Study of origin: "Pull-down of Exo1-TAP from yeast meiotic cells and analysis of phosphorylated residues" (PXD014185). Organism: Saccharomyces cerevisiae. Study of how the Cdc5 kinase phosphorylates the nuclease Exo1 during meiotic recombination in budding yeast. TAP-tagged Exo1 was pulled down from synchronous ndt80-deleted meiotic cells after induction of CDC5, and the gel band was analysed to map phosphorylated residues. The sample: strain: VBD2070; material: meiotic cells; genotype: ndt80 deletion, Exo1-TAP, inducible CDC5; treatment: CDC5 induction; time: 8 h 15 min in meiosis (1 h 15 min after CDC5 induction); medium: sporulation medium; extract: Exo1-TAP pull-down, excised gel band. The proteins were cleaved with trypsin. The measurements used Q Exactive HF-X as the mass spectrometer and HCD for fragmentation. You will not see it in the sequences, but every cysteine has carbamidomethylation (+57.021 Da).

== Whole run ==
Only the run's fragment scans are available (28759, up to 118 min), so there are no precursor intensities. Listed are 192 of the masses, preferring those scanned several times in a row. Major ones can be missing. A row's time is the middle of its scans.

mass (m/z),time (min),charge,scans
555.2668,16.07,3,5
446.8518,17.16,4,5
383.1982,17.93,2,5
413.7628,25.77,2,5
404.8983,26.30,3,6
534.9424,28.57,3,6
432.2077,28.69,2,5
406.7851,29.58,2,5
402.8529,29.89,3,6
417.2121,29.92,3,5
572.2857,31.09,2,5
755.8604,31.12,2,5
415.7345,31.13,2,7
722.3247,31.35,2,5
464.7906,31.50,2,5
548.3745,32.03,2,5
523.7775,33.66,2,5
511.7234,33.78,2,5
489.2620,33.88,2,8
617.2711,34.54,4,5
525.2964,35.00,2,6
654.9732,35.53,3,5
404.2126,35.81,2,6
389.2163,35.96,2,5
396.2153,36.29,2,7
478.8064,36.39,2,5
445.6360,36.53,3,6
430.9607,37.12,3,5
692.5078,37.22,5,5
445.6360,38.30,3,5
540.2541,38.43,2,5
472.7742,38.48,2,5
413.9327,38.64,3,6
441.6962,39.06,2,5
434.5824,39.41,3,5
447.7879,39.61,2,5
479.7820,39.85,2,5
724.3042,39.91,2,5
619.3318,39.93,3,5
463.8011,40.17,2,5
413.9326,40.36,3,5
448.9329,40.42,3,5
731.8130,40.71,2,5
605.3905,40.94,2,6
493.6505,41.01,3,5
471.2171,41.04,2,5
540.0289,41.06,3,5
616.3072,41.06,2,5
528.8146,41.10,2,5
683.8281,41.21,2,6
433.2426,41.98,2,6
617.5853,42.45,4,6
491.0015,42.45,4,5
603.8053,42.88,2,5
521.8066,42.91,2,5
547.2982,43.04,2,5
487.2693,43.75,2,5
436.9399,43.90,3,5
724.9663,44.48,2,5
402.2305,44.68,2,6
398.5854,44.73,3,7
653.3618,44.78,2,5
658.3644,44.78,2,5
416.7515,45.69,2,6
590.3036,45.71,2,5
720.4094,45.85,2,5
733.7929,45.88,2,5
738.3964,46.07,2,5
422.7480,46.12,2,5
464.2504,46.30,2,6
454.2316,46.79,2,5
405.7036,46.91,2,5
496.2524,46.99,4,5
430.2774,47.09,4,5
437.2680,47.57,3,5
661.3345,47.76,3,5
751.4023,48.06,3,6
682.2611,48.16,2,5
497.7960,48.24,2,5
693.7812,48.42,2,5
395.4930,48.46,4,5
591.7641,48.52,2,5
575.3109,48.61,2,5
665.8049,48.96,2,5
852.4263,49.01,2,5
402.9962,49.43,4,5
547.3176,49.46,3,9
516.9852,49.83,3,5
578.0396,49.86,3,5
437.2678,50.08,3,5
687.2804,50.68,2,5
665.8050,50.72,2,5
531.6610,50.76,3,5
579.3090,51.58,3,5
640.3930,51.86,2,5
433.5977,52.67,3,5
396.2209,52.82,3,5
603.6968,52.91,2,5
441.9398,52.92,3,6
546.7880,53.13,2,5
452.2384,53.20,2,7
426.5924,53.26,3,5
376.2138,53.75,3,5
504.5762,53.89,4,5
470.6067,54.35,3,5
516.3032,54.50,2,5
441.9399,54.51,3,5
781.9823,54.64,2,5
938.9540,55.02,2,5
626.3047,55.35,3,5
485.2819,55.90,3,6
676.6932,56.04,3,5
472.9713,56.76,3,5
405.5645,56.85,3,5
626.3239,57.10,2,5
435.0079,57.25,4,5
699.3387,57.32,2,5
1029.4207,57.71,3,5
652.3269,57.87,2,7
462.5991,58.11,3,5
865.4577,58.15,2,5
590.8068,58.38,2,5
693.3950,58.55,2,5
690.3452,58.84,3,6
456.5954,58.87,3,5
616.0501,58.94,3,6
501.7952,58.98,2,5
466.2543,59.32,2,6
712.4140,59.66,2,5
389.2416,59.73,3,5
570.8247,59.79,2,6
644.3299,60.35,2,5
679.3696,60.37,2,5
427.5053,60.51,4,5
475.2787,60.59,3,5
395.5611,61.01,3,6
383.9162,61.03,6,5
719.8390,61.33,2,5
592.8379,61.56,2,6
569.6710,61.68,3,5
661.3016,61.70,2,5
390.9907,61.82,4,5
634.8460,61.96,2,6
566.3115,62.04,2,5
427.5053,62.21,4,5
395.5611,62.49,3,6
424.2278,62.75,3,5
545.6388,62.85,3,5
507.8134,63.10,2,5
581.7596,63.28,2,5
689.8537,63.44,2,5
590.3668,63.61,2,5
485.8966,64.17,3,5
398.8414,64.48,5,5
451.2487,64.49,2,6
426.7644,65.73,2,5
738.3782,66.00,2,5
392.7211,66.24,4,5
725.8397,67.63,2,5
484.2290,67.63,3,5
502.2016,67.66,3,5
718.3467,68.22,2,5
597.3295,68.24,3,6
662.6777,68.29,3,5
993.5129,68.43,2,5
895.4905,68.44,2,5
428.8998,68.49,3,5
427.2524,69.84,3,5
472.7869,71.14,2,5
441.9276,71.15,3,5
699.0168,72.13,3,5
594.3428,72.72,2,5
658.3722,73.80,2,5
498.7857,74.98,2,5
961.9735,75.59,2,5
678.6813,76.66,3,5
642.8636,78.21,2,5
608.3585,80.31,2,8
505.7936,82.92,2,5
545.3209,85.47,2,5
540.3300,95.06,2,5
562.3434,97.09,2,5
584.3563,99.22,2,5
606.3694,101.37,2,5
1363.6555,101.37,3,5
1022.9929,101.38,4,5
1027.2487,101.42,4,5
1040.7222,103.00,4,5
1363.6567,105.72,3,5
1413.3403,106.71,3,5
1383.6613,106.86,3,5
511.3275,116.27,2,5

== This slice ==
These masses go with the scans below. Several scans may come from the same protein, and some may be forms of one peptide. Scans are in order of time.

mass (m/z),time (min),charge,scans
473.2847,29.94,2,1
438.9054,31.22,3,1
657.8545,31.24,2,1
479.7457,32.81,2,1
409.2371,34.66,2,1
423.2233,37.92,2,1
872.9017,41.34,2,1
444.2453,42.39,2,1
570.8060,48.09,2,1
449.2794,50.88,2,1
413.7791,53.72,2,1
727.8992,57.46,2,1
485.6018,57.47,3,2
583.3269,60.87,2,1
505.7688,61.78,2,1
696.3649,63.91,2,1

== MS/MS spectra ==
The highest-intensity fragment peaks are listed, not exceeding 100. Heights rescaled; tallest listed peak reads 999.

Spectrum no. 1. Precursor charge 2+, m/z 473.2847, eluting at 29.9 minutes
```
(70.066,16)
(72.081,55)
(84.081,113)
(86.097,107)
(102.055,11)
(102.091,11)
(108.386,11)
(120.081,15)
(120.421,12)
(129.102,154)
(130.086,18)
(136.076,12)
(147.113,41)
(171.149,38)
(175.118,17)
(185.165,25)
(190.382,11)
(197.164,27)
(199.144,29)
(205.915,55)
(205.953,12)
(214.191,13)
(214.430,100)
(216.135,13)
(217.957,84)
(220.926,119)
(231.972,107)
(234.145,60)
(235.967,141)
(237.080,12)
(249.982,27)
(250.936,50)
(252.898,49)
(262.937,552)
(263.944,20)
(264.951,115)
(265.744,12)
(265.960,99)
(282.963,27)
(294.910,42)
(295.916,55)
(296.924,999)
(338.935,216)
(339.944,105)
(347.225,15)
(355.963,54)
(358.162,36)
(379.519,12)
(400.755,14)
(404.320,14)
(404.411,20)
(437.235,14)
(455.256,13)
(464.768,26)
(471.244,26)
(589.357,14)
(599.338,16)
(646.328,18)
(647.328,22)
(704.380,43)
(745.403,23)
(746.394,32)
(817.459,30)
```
Assignment: KIDELISK (confidence 0.90)
Matched peaks: 129.102 = y1-18; 84.081 = imm. K-17; 86.097 = imm. L/I; 234.145 = y2; 704.380 = y6; 147.113 = y1; 817.459 = y7; 464.768 = parent-17(2+); 130.086 = y1-17; 599.338 = b5; 347.225 = y3; 589.357 = y5; 214.191 = a2; 216.135 = y2-18; 102.055 = imm. E

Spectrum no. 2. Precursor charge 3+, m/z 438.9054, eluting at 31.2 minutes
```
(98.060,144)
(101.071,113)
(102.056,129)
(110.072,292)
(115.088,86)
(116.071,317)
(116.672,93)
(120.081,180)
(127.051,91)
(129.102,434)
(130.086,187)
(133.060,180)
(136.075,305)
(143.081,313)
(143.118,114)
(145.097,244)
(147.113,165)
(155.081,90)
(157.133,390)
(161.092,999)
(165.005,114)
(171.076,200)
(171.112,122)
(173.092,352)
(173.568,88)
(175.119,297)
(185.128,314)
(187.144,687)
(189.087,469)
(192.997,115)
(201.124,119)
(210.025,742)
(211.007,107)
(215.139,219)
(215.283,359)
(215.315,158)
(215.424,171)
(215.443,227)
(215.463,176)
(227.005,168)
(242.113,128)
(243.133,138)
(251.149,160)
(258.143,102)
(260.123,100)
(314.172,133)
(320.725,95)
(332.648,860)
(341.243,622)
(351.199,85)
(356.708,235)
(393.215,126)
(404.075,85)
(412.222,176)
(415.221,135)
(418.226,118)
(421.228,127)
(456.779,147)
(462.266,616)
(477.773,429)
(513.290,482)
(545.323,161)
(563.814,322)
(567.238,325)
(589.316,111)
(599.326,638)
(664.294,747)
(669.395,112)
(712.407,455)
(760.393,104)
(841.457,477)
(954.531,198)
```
Assignment: TSTALELHSTVR (confidence 0.99)
Matched peaks: 161.092 = a2; 599.326 = y5; 462.266 = y4; 513.290 = y9(2+); 841.457 = y7; 189.087 = b2; 712.407 = y6; 477.773 = y8(2+); 563.814 = y10(2+); 175.119 = y1; 110.072 = imm. H; 356.708 = y6(2+); 171.076 = b2-18; 954.531 = y8; 412.222 = y7-18(2+); 415.221 = int TALE; 314.172 = int ALE; 102.056 = imm. E; 242.113 = int STA-18; 421.228 = y7(2+); 260.123 = int STA

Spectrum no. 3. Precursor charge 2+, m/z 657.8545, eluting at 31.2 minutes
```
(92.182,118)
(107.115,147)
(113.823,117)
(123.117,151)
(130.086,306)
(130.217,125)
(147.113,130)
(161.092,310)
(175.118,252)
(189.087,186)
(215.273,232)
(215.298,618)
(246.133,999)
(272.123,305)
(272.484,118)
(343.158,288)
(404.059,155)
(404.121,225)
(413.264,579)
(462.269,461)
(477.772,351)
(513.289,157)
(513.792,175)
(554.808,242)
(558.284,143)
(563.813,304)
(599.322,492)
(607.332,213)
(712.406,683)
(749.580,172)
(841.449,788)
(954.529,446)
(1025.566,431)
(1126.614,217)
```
Same neutral mass as scan 2, at another charge and at about the same time. Shared peaks include that scan's y4, y5, y6, y7, y8, y8(2+), y9(2+) and y10(2+).
Assignment: TSTALELHSTVR (confidence 0.99)
Matched peaks: 841.449 = y7; 712.406 = y6; 599.322 = y5; 462.269 = y4; 954.529 = y8; 1025.566 = y9; 477.772 = y8(2+); 161.092 = a2; 272.123 = b3-18; 563.813 = y10(2+); 343.158 = b4-18; 175.118 = y1; 554.808 = y10-18(2+); 1126.614 = y10; 607.332 = y11(2+); 189.087 = b2; 513.792 = y9(2+) iso1; 513.289 = y9(2+)

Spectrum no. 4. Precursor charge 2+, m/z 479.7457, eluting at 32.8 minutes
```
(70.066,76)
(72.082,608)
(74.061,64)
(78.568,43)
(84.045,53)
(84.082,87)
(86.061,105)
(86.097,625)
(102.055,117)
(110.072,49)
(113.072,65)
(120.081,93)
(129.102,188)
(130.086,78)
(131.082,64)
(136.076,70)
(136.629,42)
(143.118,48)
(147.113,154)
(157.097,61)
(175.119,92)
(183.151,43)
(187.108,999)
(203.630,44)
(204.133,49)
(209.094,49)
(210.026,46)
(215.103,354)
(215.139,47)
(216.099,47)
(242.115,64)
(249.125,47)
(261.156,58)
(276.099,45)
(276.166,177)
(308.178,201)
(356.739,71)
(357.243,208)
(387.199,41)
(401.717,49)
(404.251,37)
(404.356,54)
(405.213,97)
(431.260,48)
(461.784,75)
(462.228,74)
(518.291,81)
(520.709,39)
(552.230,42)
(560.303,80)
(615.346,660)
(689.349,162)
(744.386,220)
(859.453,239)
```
Assignment: DVEPIETR (confidence 0.99)
Matched peaks: 187.108 = a2; 615.346 = y5; 86.097 = imm. L/I; 72.082 = imm. V; 215.103 = b2; 744.386 = y6; 308.178 = y5(2+); 276.166 = y2; 102.055 = imm. E; 405.213 = y3; 175.119 = y1; 518.291 = y4; 70.066 = imm. P; 74.061 = imm. T; 84.045 = imm. E-18; 387.199 = y3-18

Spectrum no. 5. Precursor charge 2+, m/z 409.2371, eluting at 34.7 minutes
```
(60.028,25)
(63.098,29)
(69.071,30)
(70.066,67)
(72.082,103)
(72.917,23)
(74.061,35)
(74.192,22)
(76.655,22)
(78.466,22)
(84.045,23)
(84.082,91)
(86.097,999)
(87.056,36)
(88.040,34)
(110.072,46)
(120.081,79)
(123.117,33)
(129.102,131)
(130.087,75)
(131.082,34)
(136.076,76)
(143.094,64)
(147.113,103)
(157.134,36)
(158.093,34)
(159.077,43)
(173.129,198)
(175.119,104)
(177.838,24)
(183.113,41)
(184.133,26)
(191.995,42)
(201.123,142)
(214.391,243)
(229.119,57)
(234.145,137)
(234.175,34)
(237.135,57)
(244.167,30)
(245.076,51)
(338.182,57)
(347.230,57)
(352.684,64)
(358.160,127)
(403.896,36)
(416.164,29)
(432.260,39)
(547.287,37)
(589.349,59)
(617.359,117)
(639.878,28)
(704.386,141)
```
Compared with scan 1, the neutral mass is about 128.10 Da lighter. The peaks in common include that scan's y1, y2, y3 and y6.
Assignment: IDELISK (confidence 0.85) or LDELLSK (confidence 0.15)
These differ only by I and L, which have the same mass.
Matched peaks for the first candidate: 86.097 = imm. L/I; 201.123 = a2; 704.386 = y6; 234.145 = y2; 129.102 = y1-18; 358.160 = b3; 147.113 = y1; 84.082 = imm. K-17; 130.087 = y1-17; 347.230 = y3; 229.119 = b2; 245.076 = int DE; 88.040 = imm. D; 84.045 = imm. E-18

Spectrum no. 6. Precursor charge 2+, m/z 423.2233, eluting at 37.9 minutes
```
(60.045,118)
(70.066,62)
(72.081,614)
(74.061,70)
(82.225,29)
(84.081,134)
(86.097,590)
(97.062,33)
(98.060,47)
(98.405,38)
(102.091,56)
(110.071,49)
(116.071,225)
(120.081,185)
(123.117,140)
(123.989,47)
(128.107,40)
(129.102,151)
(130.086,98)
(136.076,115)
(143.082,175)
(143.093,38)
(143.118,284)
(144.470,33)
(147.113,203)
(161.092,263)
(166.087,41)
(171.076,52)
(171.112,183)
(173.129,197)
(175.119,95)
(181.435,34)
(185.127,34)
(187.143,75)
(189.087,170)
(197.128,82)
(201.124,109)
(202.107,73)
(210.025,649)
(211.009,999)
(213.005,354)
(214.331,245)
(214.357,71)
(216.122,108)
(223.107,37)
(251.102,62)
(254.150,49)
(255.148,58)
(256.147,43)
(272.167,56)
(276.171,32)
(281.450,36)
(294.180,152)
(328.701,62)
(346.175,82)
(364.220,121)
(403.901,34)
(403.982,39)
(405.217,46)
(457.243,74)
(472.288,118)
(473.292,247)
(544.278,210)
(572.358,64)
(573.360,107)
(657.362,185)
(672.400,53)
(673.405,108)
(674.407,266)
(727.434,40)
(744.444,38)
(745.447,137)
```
Assignment: STISYFK (confidence 0.98)
Matched peaks: 86.097 = imm. L/I; 161.092 = a2; 544.278 = y4; 147.113 = y1; 657.362 = y5; 120.081 = imm. F; 189.087 = b2; 294.180 = y2; 129.102 = y1-18; 84.081 = imm. K-17; 60.045 = a1; 136.076 = imm. Y; 130.086 = y1-17; 457.243 = y3; 74.061 = imm. T; 171.076 = b2-18; 276.171 = y2-18

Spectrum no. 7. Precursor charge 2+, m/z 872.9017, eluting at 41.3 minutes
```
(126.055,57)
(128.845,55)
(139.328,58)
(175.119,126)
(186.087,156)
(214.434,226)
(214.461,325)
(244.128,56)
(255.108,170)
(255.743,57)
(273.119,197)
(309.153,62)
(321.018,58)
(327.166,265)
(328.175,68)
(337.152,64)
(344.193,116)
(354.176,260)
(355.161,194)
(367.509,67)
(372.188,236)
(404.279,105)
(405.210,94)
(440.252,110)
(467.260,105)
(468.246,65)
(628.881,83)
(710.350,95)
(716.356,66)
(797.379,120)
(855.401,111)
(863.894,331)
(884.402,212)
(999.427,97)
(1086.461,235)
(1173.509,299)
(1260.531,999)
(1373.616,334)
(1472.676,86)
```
Assignment: QGSVISSSDSSTGFTER (confidence 0.99)
Matched peaks: 1260.531 = y12; 1373.616 = y13; 863.894 = parent-18(2+); 1173.509 = y11; 354.176 = b4-18; 372.188 = b4; 1086.461 = y10; 884.402 = y8; 273.119 = b3; 355.161 = b4-17; 255.108 = b3-18; 186.087 = b2; 175.119 = y1; 797.379 = y7; 344.193 = a4; 467.260 = b5-18; 999.427 = y9; 710.350 = y6; 405.210 = y3; 1472.676 = y14; 468.246 = b5-17; 244.128 = int GSV

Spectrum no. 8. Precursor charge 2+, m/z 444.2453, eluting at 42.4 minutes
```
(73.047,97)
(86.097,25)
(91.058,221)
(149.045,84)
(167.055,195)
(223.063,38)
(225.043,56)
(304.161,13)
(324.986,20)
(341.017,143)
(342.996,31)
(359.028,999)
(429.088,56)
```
Assignment: EILLDER (confidence 0.60)
Matched peaks: 86.097 = imm. L/I; 304.161 = y2

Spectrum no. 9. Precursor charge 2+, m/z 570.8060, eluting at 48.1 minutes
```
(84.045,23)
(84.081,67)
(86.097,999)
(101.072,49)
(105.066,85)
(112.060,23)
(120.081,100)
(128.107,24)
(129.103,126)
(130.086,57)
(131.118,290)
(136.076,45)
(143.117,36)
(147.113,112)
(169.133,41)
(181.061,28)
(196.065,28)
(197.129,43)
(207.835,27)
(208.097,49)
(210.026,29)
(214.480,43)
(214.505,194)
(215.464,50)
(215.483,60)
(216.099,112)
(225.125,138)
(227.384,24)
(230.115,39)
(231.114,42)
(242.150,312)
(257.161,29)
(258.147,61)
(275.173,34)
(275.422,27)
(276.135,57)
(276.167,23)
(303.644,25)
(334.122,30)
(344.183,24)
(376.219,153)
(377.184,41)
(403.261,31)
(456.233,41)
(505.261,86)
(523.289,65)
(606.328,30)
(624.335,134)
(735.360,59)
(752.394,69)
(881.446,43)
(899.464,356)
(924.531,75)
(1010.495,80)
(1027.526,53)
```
Assignment: IQFQTFTQK (confidence 0.99)
Matched peaks: 86.097 = imm. L/I; 899.464 = y7; 242.150 = b2; 376.219 = y3; 225.125 = b2-17; 624.335 = y5; 129.103 = y1-18; 147.113 = y1; 120.081 = imm. F; 505.261 = y8-18(2+); 1010.495 = y8-17; 752.394 = y6; 84.081 = imm. K-17; 523.289 = y4; 258.147 = y2-17; 276.135 = int QF; 130.086 = y1-17; 1027.526 = y8; 101.072 = imm. Q; 881.446 = y7-18; 377.184 = int FQT; 230.115 = int QT; 275.173 = y2; 606.328 = y5-18; 257.161 = y2-18; 84.045 = imm. Q-17

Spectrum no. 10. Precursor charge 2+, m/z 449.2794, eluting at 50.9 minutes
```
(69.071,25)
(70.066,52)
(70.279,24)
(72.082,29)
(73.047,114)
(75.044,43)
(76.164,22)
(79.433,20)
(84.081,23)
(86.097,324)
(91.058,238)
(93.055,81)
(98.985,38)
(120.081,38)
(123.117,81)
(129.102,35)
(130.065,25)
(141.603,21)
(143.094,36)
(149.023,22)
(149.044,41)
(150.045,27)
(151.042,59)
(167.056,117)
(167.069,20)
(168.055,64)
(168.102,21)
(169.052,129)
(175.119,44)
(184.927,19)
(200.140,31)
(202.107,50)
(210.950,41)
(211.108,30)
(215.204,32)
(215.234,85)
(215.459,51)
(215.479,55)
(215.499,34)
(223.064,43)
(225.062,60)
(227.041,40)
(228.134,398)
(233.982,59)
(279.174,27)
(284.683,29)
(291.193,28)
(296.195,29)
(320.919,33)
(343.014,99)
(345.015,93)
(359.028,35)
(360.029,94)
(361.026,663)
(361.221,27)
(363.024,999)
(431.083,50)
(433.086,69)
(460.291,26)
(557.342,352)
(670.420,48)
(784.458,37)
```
Assignment: INIPVVSR (confidence 0.99)
Matched peaks: 228.134 = b2; 557.342 = y5; 86.097 = imm. L/I; 70.066 = imm. P; 670.420 = y6; 175.119 = y1; 784.458 = y7; 200.140 = a2; 211.108 = b2-17; 72.082 = imm. V; 296.195 = int PVV; 361.221 = y3; 279.174 = y5(2+); 460.291 = y4

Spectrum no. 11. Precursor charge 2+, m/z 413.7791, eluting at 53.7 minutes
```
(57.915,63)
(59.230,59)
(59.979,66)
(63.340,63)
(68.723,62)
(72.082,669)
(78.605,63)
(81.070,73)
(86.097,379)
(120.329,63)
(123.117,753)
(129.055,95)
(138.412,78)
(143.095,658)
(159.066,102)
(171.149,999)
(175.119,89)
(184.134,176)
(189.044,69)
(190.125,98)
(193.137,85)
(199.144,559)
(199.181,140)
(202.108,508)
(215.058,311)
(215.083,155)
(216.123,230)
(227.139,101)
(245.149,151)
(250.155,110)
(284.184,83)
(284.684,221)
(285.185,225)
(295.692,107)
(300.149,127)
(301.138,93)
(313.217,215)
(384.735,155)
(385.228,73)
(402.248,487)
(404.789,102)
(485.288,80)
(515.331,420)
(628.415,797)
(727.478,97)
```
Assignment: VVLIGGLR (confidence 0.99)
Matched peaks: 171.149 = a2; 628.415 = y6; 72.082 = imm. V; 199.144 = b2; 402.248 = y4; 515.331 = y5; 86.097 = imm. L/I; 727.478 = y7; 175.119 = y1

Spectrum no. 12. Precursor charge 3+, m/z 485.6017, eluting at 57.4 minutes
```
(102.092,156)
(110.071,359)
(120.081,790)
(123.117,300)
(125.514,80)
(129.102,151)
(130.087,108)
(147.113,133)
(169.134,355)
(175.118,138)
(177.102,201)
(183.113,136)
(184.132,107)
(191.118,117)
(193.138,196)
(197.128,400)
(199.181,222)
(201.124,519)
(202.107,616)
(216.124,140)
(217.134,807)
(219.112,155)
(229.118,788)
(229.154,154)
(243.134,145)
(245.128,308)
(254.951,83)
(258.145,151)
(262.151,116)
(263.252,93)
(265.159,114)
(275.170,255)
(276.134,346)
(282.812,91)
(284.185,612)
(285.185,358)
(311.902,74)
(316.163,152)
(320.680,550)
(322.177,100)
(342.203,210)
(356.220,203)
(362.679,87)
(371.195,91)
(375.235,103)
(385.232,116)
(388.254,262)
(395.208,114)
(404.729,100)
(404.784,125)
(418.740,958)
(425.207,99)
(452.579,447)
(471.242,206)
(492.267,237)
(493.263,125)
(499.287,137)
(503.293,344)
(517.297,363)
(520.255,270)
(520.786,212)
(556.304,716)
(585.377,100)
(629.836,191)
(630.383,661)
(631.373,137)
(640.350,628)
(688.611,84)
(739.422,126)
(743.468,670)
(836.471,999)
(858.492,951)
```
Assignment: VPFAGFPVHQLSR (confidence 0.99)
Matched peaks: 836.471 = y7; 418.740 = y7(2+); 120.081 = imm. F; 556.304 = y10(2+); 640.350 = y5; 320.680 = y5(2+); 452.579 = y12(3+); 197.128 = b2; 110.071 = imm. H; 169.134 = a2; 276.134 = int FAG; 503.293 = y4; 520.255 = int PFAGF; 520.786 = y9(2+); 629.836 = y11(2+); 316.163 = int PFA; 175.118 = y1; 739.422 = y6; 262.151 = y2; 375.235 = y3

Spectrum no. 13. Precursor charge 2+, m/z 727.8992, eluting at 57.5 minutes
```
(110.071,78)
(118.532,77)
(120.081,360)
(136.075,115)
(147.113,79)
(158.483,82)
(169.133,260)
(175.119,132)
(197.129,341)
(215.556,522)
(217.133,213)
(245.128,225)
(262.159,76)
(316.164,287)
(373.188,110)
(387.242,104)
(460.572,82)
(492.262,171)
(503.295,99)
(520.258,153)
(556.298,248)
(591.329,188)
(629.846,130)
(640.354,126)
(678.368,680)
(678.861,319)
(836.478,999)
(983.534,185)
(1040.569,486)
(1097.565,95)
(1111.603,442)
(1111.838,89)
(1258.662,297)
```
The same neutral mass as scan 12, at another charge and at about the same time. Recurring here: that scan's b2, y1, y4, y5, y7, y10(2+) and y11(2+).
Assignment: VPFAGFPVHQLSR (confidence 0.99)
Matched peaks: 836.478 = y7; 678.368 = y12(2+); 1040.569 = y9; 1111.603 = y10; 120.081 = imm. F; 197.129 = b2; 1258.662 = y11; 316.164 = int PFA; 169.133 = a2; 556.298 = y10(2+); 245.128 = y2-17; 983.534 = y8; 520.258 = int PFAGF; 175.119 = y1; 629.846 = y11(2+); 640.354 = y5; 373.188 = int PFAG; 503.295 = y4; 110.071 = imm. H

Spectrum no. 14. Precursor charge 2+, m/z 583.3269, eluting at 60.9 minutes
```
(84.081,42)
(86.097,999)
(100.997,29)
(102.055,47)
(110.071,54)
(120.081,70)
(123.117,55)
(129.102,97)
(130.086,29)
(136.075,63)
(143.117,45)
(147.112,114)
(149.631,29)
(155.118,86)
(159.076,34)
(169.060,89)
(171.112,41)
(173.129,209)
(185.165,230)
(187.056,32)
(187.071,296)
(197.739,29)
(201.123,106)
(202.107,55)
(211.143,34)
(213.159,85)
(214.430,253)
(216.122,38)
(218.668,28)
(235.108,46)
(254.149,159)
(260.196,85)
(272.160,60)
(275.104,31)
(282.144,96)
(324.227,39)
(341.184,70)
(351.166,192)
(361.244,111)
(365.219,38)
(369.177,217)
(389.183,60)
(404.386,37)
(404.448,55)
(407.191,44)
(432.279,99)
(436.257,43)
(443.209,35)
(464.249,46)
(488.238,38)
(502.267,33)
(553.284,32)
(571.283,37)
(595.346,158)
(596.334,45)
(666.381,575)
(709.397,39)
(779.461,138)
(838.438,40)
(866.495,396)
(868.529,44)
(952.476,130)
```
Assignment: EGISIAYATLK (confidence 0.99)
Matched peaks: 86.097 = imm. L/I; 666.381 = y6; 866.495 = y8; 187.071 = b2; 369.177 = b4-18; 173.129 = int IS-28; 595.346 = y5; 779.461 = y7; 147.112 = y1; 361.244 = y3; 201.123 = int IS; 432.279 = y4; 129.102 = y1-18; 282.144 = b3-18; 169.060 = b2-18; 260.196 = y2; 136.075 = imm. Y; 272.160 = a3; 102.055 = a1; 235.108 = int AY; 143.117 = int GI-28; 407.191 = int AYAT; 84.081 = imm. K-17; 171.112 = int GI; 159.076 = a2; 130.086 = y1-17

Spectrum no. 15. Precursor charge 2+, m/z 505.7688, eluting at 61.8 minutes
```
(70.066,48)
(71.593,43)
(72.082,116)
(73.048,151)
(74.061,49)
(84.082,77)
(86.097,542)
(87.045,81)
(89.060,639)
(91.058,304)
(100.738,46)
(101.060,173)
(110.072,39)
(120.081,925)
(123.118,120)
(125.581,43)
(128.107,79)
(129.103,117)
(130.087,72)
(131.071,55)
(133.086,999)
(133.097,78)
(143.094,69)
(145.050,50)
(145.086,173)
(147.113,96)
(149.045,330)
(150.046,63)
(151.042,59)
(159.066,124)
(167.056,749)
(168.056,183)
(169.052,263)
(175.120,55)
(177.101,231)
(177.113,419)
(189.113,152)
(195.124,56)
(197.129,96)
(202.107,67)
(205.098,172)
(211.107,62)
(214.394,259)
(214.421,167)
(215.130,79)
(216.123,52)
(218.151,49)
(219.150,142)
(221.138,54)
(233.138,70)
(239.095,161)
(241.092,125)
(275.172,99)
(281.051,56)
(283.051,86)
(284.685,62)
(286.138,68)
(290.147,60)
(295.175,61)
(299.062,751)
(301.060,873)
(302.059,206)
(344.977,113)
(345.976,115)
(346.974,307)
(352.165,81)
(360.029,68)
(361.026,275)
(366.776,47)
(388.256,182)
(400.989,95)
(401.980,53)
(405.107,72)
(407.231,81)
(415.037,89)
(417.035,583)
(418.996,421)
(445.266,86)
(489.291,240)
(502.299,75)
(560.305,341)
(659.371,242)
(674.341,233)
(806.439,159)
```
Assignment: GFFVGDLGAK (confidence 0.99)
Matched peaks: 120.081 = imm. F; 86.097 = imm. L/I; 560.305 = y6; 659.371 = y7; 177.101 = a2; 388.256 = y4; 205.098 = b2; 806.439 = y8; 129.103 = y1-18; 72.082 = imm. V; 275.172 = y3; 147.113 = y1; 352.165 = b3; 84.082 = imm. K-17; 130.087 = y1-17; 286.138 = int GDL; 218.151 = y2

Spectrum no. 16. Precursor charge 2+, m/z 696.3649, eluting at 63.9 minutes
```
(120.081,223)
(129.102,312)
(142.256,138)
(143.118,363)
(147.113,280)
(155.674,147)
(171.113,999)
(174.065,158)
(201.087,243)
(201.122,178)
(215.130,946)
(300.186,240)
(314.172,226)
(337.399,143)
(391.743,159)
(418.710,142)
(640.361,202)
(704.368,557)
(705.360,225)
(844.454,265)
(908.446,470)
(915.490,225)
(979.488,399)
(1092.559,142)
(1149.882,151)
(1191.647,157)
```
Assignment: VAELAGFPM[+15.9949]EALK (confidence 0.99)
Matched peaks: 171.113 = b2; 704.368 = y6; 908.446 = y8; 979.488 = y9; 143.118 = a2; 129.102 = y1-18; 147.113 = y1; 844.454 = y8-64; 201.087 = int AE; 314.172 = int AEL; 915.490 = y9-64; 120.081 = imm. F; 640.361 = y6-64; 1092.559 = y10

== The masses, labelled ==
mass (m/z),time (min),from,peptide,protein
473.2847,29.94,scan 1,KIDELISK,MSH1
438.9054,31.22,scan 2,TSTALELHSTVR,MSH1
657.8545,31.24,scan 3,TSTALELHSTVR,MSH1
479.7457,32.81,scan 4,DVEPIETR,GPB1
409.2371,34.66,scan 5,IDELISK,MSH1 (or a close relative)
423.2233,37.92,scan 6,STISYFK,GPB1
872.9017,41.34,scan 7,QGSVISSSDSSTGFTER,GPB1
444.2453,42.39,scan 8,EILLDER (uncertain),"MSH1, if the peptide is right"
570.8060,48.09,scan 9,IQFQTFTQK,MSH1
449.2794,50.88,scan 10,INIPVVSR,GPB1
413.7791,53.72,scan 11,VVLIGGLR,GPB1
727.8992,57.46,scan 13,VPFAGFPVHQLSR,MSH1
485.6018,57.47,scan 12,VPFAGFPVHQLSR,MSH1
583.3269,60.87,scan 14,EGISIAYATLK,MSH1
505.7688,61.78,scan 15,GFFVGDLGAK,MSH1
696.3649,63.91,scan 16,VAELAGFPM[+15.9949]EALK,MSH1

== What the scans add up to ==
- Scans 1, 2, 3, 5, 9, 12, 13, 14, 15 and 16: 8 peptides of DNA mismatch repair protein MSH1, mitochondrial (MSH1, P25846). These scans cover residues 134-146, 320-328, 369-380, 593-602, 627-634, 860-870 and 940-952 of its 959 residues. 1 of the peptides could also come from a close relative. Scan 8 may belong here too.
- Scans 4, 6, 7, 10 and 11: 5 peptides of Guanine nucleotide-binding protein subunit beta 1 (GPB1, Q08886). These scans cover residues 89-105, 187-193, 567-574, 618-625 and 776-783 of its 897 residues.